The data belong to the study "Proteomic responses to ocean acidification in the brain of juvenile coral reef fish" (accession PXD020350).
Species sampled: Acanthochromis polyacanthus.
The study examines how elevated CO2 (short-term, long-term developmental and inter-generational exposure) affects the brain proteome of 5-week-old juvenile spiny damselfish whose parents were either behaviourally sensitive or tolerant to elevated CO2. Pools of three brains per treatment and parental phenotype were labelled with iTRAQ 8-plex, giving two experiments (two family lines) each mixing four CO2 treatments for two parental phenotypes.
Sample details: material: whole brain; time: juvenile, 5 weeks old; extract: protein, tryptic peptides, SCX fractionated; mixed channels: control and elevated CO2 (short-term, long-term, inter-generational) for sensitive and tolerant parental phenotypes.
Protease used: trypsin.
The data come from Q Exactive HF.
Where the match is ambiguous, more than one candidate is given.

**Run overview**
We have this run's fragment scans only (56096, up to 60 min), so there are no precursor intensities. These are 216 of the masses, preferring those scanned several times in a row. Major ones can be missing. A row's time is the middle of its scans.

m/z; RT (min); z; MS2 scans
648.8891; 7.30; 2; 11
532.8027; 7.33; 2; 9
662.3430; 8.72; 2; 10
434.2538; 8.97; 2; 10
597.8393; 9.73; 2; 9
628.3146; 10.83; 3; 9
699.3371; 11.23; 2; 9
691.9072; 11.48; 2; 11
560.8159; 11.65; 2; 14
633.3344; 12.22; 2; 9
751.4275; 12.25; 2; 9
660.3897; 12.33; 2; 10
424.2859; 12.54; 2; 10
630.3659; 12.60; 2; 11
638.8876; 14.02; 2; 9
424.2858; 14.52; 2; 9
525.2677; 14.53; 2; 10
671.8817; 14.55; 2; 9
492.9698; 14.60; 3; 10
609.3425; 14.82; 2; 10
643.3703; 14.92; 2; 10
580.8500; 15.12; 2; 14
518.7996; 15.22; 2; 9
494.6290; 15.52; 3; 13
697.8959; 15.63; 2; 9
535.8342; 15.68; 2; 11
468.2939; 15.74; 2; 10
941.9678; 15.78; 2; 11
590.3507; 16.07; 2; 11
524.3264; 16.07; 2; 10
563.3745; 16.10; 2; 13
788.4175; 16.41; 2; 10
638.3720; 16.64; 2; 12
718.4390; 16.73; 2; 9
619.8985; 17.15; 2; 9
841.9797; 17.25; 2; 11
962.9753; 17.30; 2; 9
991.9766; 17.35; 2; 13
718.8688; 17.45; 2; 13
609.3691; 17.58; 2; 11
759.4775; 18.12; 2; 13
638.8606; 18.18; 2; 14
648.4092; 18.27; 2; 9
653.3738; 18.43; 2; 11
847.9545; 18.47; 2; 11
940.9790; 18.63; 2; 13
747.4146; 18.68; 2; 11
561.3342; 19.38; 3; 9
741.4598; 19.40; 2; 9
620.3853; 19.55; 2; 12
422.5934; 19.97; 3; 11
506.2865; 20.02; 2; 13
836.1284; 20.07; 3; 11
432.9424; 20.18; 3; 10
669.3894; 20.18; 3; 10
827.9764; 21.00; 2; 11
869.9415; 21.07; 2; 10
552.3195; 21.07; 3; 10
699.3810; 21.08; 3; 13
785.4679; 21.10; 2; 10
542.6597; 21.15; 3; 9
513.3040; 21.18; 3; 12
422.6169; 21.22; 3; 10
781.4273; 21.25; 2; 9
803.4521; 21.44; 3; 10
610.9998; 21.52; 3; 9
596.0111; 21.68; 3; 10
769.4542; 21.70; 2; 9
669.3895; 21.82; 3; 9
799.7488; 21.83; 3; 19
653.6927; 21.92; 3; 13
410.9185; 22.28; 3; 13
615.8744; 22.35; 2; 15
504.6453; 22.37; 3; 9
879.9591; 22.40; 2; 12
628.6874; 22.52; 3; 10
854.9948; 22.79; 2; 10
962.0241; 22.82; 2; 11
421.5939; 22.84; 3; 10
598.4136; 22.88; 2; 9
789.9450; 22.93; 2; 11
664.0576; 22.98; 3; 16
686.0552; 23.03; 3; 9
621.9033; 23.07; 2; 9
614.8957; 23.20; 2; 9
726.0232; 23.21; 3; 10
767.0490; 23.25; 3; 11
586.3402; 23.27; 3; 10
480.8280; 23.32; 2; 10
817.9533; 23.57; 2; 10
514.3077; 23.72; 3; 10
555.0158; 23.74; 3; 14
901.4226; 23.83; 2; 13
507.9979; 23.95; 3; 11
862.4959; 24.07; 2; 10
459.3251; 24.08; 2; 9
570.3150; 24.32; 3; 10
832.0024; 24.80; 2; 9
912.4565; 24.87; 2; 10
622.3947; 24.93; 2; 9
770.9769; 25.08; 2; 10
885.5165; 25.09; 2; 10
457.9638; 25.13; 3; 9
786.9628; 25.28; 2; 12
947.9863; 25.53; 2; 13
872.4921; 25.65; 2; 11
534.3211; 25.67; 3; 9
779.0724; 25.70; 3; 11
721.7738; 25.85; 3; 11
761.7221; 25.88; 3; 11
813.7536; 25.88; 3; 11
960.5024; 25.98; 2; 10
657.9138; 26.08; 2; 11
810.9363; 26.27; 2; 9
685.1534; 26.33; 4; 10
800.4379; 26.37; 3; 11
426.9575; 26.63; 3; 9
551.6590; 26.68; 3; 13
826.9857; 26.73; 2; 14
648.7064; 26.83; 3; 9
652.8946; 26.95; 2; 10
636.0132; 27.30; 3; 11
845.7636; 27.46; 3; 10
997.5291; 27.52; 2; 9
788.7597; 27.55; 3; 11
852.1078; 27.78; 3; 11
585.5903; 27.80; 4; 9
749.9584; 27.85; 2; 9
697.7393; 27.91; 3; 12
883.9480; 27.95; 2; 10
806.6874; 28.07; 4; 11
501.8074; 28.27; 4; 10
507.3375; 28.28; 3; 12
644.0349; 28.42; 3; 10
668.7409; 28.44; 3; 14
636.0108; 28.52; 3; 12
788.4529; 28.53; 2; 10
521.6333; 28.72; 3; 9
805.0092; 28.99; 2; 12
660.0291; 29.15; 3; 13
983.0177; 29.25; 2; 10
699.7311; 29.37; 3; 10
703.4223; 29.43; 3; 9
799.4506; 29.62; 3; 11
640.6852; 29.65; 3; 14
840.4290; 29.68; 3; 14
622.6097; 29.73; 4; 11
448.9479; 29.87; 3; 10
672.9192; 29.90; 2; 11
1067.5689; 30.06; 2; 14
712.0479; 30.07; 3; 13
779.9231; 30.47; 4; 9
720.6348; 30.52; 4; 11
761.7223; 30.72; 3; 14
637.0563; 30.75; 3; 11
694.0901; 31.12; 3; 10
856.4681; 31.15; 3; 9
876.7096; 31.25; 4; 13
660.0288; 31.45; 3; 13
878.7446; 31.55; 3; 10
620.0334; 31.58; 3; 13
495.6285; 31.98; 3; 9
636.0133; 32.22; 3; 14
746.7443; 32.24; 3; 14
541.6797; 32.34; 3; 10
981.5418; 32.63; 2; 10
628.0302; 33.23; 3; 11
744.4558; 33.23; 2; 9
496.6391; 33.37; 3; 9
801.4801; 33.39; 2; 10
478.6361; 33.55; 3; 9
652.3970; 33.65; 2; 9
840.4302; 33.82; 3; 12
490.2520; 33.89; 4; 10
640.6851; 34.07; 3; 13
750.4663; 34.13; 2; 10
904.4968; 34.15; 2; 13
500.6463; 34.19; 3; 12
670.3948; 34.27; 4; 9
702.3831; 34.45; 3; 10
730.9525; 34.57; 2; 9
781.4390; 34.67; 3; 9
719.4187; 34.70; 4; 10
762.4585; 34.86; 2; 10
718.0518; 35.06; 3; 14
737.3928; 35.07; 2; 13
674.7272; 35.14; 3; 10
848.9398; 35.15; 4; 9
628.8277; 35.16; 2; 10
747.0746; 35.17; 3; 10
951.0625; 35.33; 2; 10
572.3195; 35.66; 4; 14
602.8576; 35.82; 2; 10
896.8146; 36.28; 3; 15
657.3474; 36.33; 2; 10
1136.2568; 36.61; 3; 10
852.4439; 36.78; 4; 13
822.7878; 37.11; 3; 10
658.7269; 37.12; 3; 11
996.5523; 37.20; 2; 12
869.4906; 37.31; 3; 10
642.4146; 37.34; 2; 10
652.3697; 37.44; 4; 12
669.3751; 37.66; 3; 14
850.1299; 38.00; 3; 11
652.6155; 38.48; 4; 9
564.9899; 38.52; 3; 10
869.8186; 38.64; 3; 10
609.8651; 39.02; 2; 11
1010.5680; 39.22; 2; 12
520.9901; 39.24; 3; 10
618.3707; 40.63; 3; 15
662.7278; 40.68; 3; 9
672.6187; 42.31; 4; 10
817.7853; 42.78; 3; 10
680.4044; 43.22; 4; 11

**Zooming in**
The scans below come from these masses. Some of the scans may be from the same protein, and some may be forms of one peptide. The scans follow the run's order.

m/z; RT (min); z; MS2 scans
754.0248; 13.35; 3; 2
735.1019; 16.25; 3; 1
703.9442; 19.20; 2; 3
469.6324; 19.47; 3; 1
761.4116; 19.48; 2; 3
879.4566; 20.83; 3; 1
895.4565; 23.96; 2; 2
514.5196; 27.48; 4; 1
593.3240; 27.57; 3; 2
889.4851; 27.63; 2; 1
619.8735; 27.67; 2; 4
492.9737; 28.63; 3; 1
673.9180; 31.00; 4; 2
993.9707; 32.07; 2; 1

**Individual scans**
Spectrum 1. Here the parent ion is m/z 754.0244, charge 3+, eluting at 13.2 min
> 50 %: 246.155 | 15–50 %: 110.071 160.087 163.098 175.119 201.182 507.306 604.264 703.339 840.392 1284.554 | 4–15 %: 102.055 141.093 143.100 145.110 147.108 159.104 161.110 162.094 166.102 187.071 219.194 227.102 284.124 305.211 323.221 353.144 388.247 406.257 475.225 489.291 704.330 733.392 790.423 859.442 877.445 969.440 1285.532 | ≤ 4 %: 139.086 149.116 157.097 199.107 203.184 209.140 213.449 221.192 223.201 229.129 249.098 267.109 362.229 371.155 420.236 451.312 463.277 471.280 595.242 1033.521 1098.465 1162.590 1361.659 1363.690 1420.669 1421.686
Peak identities:
- 175.119: y1
- 246.155: y2
- 475.225: y4
- 604.264: y5
- 703.339: y6
- 840.392: y7
- 969.440: y8
- 1098.465: y9
- 1284.554: y11
- 406.257: b1
- 507.306: b2
- 733.392: b4
- 790.423: b5
- 877.445: b6
- 1162.590: b9
- 1420.669: b11
- 229.129: y2-NH3
- 489.291: b2-H2O
- 859.442: b6-H2O
- 157.097: int VG
- 187.071: int EG
- 199.107: int TP
- 227.102: int PE
- 249.098: int EH-H2O
- 267.109: int EH
- 284.124: int PEG
- 371.155: int PEGS
- 102.055: imm(E)
- 110.071: imm(H)
- 305.211: intact tag
Leading candidate: (+304.21)-TTPEGSVGEEEHVENDAR (prob. 0.99)
From: Protocadherin 7a (A0A3Q1FHX8)

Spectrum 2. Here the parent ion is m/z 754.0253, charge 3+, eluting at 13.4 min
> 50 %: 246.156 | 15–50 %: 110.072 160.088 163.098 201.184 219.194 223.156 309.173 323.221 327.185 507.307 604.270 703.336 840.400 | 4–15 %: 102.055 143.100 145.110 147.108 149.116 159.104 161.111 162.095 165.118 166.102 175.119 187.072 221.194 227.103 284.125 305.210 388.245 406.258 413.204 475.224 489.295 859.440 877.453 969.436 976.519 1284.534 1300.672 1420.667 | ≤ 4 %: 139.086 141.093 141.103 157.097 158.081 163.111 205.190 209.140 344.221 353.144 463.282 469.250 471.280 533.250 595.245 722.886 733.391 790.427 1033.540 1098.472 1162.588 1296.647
The same precursor as scan 1 and at about the same time. The peaks in common include that scan's y2, y4, y5, y6, y7, y8, y9 and y11.
Peak identities:
- 175.119: y1
- 246.156: y2
- 475.224: y4
- 604.270: y5
- 703.336: y6
- 840.400: y7
- 969.436: y8
- 1098.472: y9
- 1284.534: y11
- 406.258: b1
- 507.307: b2
- 733.391: b4
- 790.427: b5
- 877.453: b6
- 976.519: b7
- 1033.540: b8
- 1162.588: b9
- 1420.667: b11
- 489.295: b2-H2O
- 859.440: b6-H2O
- 157.097: int VG
- 187.072: int EG
- 227.103: int PE
- 284.125: int PEG
- 102.055: imm(E)
- 110.072: imm(H)
- 305.210: intact tag
Leading candidate: (+304.21)-TTPEGSVGEEEHVENDAR (prob. 0.99)
From: Protocadherin 7a (A0A3Q1FHX8)

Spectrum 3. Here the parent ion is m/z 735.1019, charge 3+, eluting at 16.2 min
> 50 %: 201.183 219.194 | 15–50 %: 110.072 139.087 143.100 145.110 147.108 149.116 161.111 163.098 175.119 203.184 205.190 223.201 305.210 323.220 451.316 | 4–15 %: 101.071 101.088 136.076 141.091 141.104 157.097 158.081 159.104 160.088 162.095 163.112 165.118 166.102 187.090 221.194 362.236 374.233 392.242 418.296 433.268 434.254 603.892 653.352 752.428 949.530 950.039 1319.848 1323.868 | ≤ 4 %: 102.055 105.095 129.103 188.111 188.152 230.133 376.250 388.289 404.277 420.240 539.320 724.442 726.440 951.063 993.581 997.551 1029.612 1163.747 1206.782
Peak identities:
- 451.316: y1
- 1206.782: y5
- 603.892: y5++
- 726.440: y8++
- 392.242: b1
- 539.320: b2
- 653.352: b4
- 752.428: b5
- 102.055: imm(E)
Leading candidate: (+304.21)-SFGGVTSGPPEK(+304.21)K(+304.21) (prob. 0.90)
From: Very long-chain specific acyl-CoA dehydrogenase, mitochondrial (A0A3Q1EQF4)

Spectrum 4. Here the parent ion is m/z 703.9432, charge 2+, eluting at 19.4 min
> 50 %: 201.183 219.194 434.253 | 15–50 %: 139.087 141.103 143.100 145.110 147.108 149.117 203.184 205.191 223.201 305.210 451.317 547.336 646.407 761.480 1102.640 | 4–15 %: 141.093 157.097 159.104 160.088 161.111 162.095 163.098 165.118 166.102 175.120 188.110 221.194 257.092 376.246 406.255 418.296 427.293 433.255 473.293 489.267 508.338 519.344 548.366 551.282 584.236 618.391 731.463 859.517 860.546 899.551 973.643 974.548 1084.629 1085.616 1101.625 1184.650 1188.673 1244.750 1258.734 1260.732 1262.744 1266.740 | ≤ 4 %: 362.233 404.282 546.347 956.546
Peak identities:
- 451.317: y1
- 508.338: y2
- 761.480: y5
- 860.546: y6
- 973.643: y7
- 434.253: b1
- 547.336: b2
- 646.407: b3
- 899.551: b6
- 406.255: a1
- 519.344: a2
- 305.210: intact tag
Leading candidate: (+304.21)-ELVGPVGK(+304.21) (prob. 0.95)
From: Very long-chain specific acyl-CoA dehydrogenase, mitochondrial (A0A3Q1EQF4)

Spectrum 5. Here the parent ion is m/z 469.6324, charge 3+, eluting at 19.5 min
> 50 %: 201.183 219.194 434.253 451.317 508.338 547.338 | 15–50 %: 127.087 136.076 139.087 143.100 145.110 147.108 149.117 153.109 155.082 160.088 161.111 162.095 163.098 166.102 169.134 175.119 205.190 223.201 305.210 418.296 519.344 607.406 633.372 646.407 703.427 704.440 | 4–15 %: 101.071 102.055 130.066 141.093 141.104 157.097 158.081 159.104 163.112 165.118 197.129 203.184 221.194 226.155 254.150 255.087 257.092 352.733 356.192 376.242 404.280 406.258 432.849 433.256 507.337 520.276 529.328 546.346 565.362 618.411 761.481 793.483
Same neutral mass as scan 4, at another charge and at about the same time. Shared peaks include scan 4's b1, b2, b3, y1, y2 and y5.
Peak identities:
- 451.317: y1
- 508.338: y2
- 607.406: y3
- 352.733: y4++
- 761.481: y5
- 434.253: b1
- 547.338: b2
- 646.407: b3
- 703.427: b4
- 529.328: b2-H2O
- 406.258: a1
- 519.344: a2
- 618.411: a3
- 254.150: int VGP
- 102.055: imm(E)
- 305.210: intact tag
Leading candidate: (+304.21)-ELVGPVGK(+304.21) (prob. 0.99)
From: Very long-chain specific acyl-CoA dehydrogenase, mitochondrial (A0A3Q1EQF4)

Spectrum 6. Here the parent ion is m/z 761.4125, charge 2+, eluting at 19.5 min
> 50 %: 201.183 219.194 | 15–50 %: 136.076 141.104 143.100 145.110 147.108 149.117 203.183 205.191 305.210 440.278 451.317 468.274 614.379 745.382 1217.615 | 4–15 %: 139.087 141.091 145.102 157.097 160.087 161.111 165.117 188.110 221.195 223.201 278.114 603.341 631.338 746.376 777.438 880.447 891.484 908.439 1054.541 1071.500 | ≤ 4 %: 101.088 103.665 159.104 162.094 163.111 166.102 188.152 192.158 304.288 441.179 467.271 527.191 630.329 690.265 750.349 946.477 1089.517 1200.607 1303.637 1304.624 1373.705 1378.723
Peak identities: nothing assigned
Leading candidate: unidentified

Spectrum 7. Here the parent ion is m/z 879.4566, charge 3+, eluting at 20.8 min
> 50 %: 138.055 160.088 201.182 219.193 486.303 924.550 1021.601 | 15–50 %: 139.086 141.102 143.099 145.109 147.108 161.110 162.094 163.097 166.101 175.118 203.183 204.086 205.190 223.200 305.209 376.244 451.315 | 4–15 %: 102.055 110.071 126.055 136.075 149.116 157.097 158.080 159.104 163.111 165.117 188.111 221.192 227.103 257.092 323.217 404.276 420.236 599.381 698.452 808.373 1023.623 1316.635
Peak identities:
- 175.118: y1
- 486.303: y4
- 599.381: y5
- 698.452: y6
- 924.550: y8
- 1021.601: y9
- 1316.635: b9
- 808.373: b12++
- 102.055: imm(E)
Leading candidate: (+304.21)-RQPEEEGGEGQNPPEVIPLTR (prob. 0.90)
From: Protocadherin 7a (A0A3Q1FHX8)

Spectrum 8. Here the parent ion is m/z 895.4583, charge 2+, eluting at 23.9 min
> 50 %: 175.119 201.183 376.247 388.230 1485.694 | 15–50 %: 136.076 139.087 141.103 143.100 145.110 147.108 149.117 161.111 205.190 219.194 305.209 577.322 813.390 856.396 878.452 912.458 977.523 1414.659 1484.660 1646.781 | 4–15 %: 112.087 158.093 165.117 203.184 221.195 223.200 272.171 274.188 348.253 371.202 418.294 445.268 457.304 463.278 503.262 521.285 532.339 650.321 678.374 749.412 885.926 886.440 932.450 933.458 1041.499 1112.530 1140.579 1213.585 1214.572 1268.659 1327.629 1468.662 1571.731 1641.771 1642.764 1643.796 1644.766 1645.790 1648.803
Peak identities:
- 175.119: y1
- 274.188: y2
- 388.230: y3
- 503.262: y4
- 650.321: y5
- 813.390: y6
- 912.458: y7
- 1041.499: y8
- 1112.530: y9
- 1213.585: y10
- 1327.629: y11
- 1414.659: y12
- 376.247: b1
- 463.278: b2
- 577.322: b3
- 678.374: b4
- 749.412: b5
- 878.452: b6
- 977.523: b7
- 1140.579: b8
- 158.093: y1-NH3
- 371.202: y3-NH3
- 445.268: b2-H2O
- 348.253: a1
- 886.440: parent-H2O++
- 112.087: imm(R-NH3)
- 136.076: imm(Y)
Leading candidate: (+304.21)-ASNTAEVYFDNVR (prob. 0.99)
From: Very long-chain specific acyl-CoA dehydrogenase, mitochondrial (A0A3Q1EQF4)

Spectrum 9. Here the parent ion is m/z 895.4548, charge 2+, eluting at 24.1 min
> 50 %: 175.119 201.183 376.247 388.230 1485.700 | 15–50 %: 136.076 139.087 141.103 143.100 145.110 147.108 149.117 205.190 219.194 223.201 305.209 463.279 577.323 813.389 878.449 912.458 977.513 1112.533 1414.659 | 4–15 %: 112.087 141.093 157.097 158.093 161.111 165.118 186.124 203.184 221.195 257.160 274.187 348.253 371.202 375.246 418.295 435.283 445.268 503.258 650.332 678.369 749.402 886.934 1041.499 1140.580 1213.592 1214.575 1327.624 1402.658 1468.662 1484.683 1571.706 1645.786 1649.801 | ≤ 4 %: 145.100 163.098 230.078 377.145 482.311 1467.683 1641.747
Same precursor as scan 8 and at about the same time. The peaks in common include scan 8's y5, y6, y7, y8, y9, y10, y11 and y12.
Peak identities:
- 175.119: y1
- 274.187: y2
- 388.230: y3
- 503.258: y4
- 650.332: y5
- 813.389: y6
- 912.458: y7
- 1041.499: y8
- 1112.533: y9
- 1213.592: y10
- 1327.624: y11
- 1414.659: y12
- 376.247: b1
- 463.279: b2
- 577.323: b3
- 678.369: b4
- 749.402: b5
- 878.449: b6
- 977.513: b7
- 1140.580: b8
- 1402.658: b10
- 158.093: y1-NH3
- 257.160: y2-NH3
- 371.202: y3-NH3
- 445.268: b2-H2O
- 348.253: a1
- 435.283: a2
- 886.934: parent-NH3++
- 230.078: int DN
- 377.145: int FDN
- 112.087: imm(R-NH3)
- 136.076: imm(Y)
- 305.209: intact tag
Leading candidate: (+304.21)-ASNTAEVYFDNVR (prob. 0.99)
From: Very long-chain specific acyl-CoA dehydrogenase, mitochondrial (A0A3Q1EQF4)

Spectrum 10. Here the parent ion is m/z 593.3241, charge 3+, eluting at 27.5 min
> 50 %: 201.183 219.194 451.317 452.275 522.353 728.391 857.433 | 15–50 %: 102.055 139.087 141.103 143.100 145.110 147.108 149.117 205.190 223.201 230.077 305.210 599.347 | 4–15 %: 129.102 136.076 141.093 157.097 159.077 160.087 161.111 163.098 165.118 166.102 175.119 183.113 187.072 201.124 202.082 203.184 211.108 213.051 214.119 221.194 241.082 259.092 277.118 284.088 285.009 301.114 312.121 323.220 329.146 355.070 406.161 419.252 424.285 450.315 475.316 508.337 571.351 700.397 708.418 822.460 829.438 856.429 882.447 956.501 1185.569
Peak identities:
- 451.317: y1
- 522.353: y2
- 708.418: y4
- 822.460: y5
- 599.347: b2
- 728.391: b3
- 857.433: b4
- 956.501: b5
- 1185.569: b7
- 424.285: a1
- 571.351: a2
- 700.397: a3
- 829.438: a4
- 159.077: int DA-CO
- 187.072: int DA
- 202.082: int ND-CO
- 214.119: int VN
- 230.077: int ND
- 241.082: int EE-H2O
- 259.092: int EE
- 277.118: int FE
- 301.114: int NDA
- 329.146: int VND
- 406.161: int FEE
- 102.055: imm(E)
- 305.210: intact tag
Leading candidate: (+304.21)-FFEEVNDAAK(+304.21) (prob. 0.99)
From: Very long-chain specific acyl-CoA dehydrogenase, mitochondrial (A0A3Q1EQF4)

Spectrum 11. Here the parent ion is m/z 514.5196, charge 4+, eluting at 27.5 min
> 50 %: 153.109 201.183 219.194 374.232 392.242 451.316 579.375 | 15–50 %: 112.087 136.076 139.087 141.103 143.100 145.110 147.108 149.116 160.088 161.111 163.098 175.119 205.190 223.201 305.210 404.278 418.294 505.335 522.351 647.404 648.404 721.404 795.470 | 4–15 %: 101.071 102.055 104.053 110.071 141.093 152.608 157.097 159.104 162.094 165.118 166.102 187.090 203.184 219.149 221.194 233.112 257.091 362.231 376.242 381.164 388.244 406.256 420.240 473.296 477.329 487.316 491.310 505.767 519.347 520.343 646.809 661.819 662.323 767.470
Peak identities: nothing assigned
Leading candidate: unassigned

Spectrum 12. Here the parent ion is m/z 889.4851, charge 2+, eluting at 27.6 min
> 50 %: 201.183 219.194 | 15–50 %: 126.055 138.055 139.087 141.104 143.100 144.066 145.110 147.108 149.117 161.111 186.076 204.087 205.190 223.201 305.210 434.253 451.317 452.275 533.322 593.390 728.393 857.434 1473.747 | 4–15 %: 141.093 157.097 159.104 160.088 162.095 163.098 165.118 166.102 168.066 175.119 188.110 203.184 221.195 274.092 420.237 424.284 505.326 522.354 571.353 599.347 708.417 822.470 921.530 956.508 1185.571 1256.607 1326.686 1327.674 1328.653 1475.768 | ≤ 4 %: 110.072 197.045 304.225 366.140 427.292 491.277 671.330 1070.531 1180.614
Same neutral mass as scan 10, at another charge and at about the same time. Recurring here: scan 10's b3, b4, b5, b7, y1, y2, y4 and y5.
Peak identities:
- 451.317: y1
- 522.354: y2
- 593.390: y3
- 708.417: y4
- 822.470: y5
- 921.530: y6
- 1326.686: y9
- 452.275: b1
- 599.347: b2
- 728.393: b3
- 857.434: b4
- 956.508: b5
- 1070.531: b6
- 1185.571: b7
- 1256.607: b8
- 505.326: y2-NH3
- 424.284: a1
- 571.353: a2
- 305.210: intact tag
Leading candidate: (+304.21)-FFEEVNDAAK(+304.21) (prob. 0.99)
From: Very long-chain specific acyl-CoA dehydrogenase, mitochondrial (A0A3Q1EQF4)

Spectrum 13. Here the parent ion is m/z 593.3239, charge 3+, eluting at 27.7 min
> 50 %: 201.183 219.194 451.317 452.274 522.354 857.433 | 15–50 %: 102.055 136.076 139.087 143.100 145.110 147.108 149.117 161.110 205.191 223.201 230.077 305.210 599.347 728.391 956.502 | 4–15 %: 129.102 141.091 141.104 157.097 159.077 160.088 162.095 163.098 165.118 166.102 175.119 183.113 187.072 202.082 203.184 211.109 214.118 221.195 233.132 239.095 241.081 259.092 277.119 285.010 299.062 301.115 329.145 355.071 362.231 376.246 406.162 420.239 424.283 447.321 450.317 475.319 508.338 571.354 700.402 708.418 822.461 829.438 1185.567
Same precursor as scan 10 and at about the same time. Recurring here: scan 10's b3, b4, b5, b7, y1, y2, y4 and y5.
Peak identities:
- 451.317: y1
- 522.354: y2
- 708.418: y4
- 822.461: y5
- 599.347: b2
- 728.391: b3
- 857.433: b4
- 956.502: b5
- 1185.567: b7
- 424.283: a1
- 571.354: a2
- 700.402: a3
- 829.438: a4
- 159.077: int DA-CO
- 187.072: int DA
- 202.082: int ND-CO
- 214.118: int VN
- 230.077: int ND
- 241.081: int EE-H2O
- 259.092: int EE
- 277.119: int FE
- 301.115: int NDA
- 329.145: int VND
- 406.162: int FEE
- 102.055: imm(E)
- 305.210: intact tag
Leading candidate: (+304.21)-FFEEVNDAAK(+304.21) (prob. 0.99)
From: Very long-chain specific acyl-CoA dehydrogenase, mitochondrial (A0A3Q1EQF4)

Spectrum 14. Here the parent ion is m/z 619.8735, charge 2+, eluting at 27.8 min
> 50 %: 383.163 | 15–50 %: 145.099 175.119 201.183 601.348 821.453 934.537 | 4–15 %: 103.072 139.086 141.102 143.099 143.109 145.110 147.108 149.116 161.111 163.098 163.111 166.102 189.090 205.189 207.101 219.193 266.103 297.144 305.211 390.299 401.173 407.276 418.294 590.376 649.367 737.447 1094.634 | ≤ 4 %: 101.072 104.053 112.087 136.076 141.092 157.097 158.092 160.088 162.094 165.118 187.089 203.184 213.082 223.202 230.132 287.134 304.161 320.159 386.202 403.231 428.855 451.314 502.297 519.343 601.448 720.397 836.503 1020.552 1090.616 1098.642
Peak identities:
- 175.119: y1
- 304.161: y2
- 403.231: y3
- 502.297: y4
- 649.367: y5
- 720.397: y6
- 821.453: y7
- 418.294: b1
- 519.343: b2
- 590.376: b3
- 737.447: b4
- 836.503: b5
- 158.092: y1-NH3
- 287.134: y2-NH3
- 386.202: y3-NH3
- 390.299: a1
- 112.087: imm(R-NH3)
- 305.211: intact tag
Leading candidate: (+304.21)-ITAFVVER (prob. 0.99)
From: Very long-chain specific acyl-CoA dehydrogenase, mitochondrial (A0A3Q1EQF4)

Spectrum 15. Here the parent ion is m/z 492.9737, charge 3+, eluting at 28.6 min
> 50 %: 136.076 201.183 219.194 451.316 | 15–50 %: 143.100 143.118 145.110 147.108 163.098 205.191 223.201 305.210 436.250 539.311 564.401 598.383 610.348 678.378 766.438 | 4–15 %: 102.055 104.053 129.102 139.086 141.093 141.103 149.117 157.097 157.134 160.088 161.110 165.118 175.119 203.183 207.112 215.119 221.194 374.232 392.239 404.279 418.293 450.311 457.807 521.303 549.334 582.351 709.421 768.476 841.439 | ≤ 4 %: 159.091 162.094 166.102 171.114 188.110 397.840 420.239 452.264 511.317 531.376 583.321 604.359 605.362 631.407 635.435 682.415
Peak identities:
- 451.316: y1
- 598.383: y2
- 392.239: b1
- 539.311: b2
- 610.348: b3
- 709.421: b4
- 766.438: b5
- 521.303: b2-H2O
- 511.317: a2
- 582.351: a3
- 305.210: intact tag
Leading candidate: (+304.21)-SFAVGIFK(+304.21) (prob. 0.99)
From: Very long-chain specific acyl-CoA dehydrogenase, mitochondrial (A0A3Q1EQF4)

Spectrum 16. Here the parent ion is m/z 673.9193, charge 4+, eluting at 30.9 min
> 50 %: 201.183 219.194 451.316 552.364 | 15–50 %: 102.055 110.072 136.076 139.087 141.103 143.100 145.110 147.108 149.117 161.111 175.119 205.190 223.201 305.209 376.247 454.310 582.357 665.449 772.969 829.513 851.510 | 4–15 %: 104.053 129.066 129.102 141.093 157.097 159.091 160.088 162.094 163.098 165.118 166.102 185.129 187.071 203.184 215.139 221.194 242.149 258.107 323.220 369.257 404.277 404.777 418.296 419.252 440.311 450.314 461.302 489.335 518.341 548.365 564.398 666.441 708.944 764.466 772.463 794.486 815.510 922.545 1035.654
Peak identities:
- 451.316: y1
- 552.364: y2
- 665.449: y3
- 794.486: y4
- 851.510: y5
- 922.545: y6
- 376.247: b1
- 489.335: b2
- 518.341: b4++
- 708.944: b8++
- 772.969: b10++
- 829.513: b11++
- 772.463: y13-NH3++
- 764.466: b10-NH3++
- 242.149: int AGL
- 258.107: int AGE
- 102.055: imm(E)
- 305.209: intact tag
Leading candidate: (+304.21)-ALK(+304.21)NPLGNAGLLAGELTK(+304.21) (prob. 0.99)
From: Very long-chain specific acyl-CoA dehydrogenase, mitochondrial (A0A3Q1EQF4)

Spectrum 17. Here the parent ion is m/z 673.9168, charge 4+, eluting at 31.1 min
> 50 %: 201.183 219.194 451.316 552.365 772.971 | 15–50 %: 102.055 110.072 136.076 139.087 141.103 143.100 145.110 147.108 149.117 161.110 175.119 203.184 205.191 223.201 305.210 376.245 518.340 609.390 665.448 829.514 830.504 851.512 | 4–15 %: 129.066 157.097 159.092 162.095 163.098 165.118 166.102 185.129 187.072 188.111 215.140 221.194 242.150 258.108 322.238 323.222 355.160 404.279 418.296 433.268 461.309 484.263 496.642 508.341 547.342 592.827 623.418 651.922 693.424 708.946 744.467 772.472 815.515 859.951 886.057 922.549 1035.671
Same precursor as scan 16 and at about the same time. Shared peaks include scan 16's b8++, b10++, b11++, y1, y2, y3, y5 and y6.
Peak identities:
- 451.316: y1
- 552.365: y2
- 665.448: y3
- 851.512: y5
- 922.549: y6
- 376.245: b1
- 1035.671: b4
- 518.340: b4++
- 623.418: b6++
- 651.922: b7++
- 708.946: b8++
- 744.467: b9++
- 772.971: b10++
- 829.514: b11++
- 886.057: b12++
- 242.150: int AGL
- 258.108: int AGE
- 102.055: imm(E)
- 305.210: intact tag
Leading candidate: (+304.21)-ALK(+304.21)NPLGNAGLLAGELTK(+304.21) (prob. 0.99)
From: Very long-chain specific acyl-CoA dehydrogenase, mitochondrial (A0A3Q1EQF4)

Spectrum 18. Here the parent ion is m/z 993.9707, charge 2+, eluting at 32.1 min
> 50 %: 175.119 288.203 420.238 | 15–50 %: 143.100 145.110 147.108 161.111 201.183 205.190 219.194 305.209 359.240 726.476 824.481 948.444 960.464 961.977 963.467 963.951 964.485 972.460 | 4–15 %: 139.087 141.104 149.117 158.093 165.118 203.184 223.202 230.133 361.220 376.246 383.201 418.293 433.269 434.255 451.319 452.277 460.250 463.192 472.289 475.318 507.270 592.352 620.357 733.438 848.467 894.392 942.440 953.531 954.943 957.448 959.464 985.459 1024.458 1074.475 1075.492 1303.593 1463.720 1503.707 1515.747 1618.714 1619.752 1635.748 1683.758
Peak identities: nothing assigned
Leading candidate: no confident match

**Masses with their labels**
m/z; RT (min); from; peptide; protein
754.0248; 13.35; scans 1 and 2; (+304.21)-TTPEGSVGEEEHVENDAR; Protocadherin 7a (A0A3Q1FHX8)
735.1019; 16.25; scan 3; (+304.21)-SFGGVTSGPPEK(+304.21)K(+304.21); Very long-chain specific acyl-CoA dehydrogenase, mitochondrial (A0A3Q1EQF4)
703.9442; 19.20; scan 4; (+304.21)-ELVGPVGK(+304.21); Very long-chain specific acyl-CoA dehydrogenase, mitochondrial (A0A3Q1EQF4)
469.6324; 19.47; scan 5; (+304.21)-ELVGPVGK(+304.21); Very long-chain specific acyl-CoA dehydrogenase, mitochondrial (A0A3Q1EQF4)
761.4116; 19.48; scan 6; unassigned; -
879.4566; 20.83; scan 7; (+304.21)-RQPEEEGGEGQNPPEVIPLTR; Protocadherin 7a (A0A3Q1FHX8)
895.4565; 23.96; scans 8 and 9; (+304.21)-ASNTAEVYFDNVR; Very long-chain specific acyl-CoA dehydrogenase, mitochondrial (A0A3Q1EQF4)
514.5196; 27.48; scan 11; unassigned; -
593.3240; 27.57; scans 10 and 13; (+304.21)-FFEEVNDAAK(+304.21); Very long-chain specific acyl-CoA dehydrogenase, mitochondrial (A0A3Q1EQF4)
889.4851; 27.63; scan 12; (+304.21)-FFEEVNDAAK(+304.21); Very long-chain specific acyl-CoA dehydrogenase, mitochondrial (A0A3Q1EQF4)
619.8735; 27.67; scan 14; (+304.21)-ITAFVVER; Very long-chain specific acyl-CoA dehydrogenase, mitochondrial (A0A3Q1EQF4)
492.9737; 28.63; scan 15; (+304.21)-SFAVGIFK(+304.21); Very long-chain specific acyl-CoA dehydrogenase, mitochondrial (A0A3Q1EQF4)
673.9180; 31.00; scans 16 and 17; (+304.21)-ALK(+304.21)NPLGNAGLLAGELTK(+304.21); Very long-chain specific acyl-CoA dehydrogenase, mitochondrial (A0A3Q1EQF4)
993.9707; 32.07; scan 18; unassigned; -

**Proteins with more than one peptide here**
- Scans 1, 2 and 7: 2 peptides of Protocadherin 7a (A0A3Q1FHX8). These scans cover residues 1178-1195 and 1331-1351 of its 1371 residues.
- Scans 3, 4, 5, 8, 9, 10, 12, 13, 14, 15, 16 and 17: 7 peptides of Very long-chain specific acyl-CoA dehydrogenase, mitochondrial (A0A3Q1EQF4). These scans cover residues 75-82, 107-124, 282-302, 307-319 and 493-510 of its 657 residues.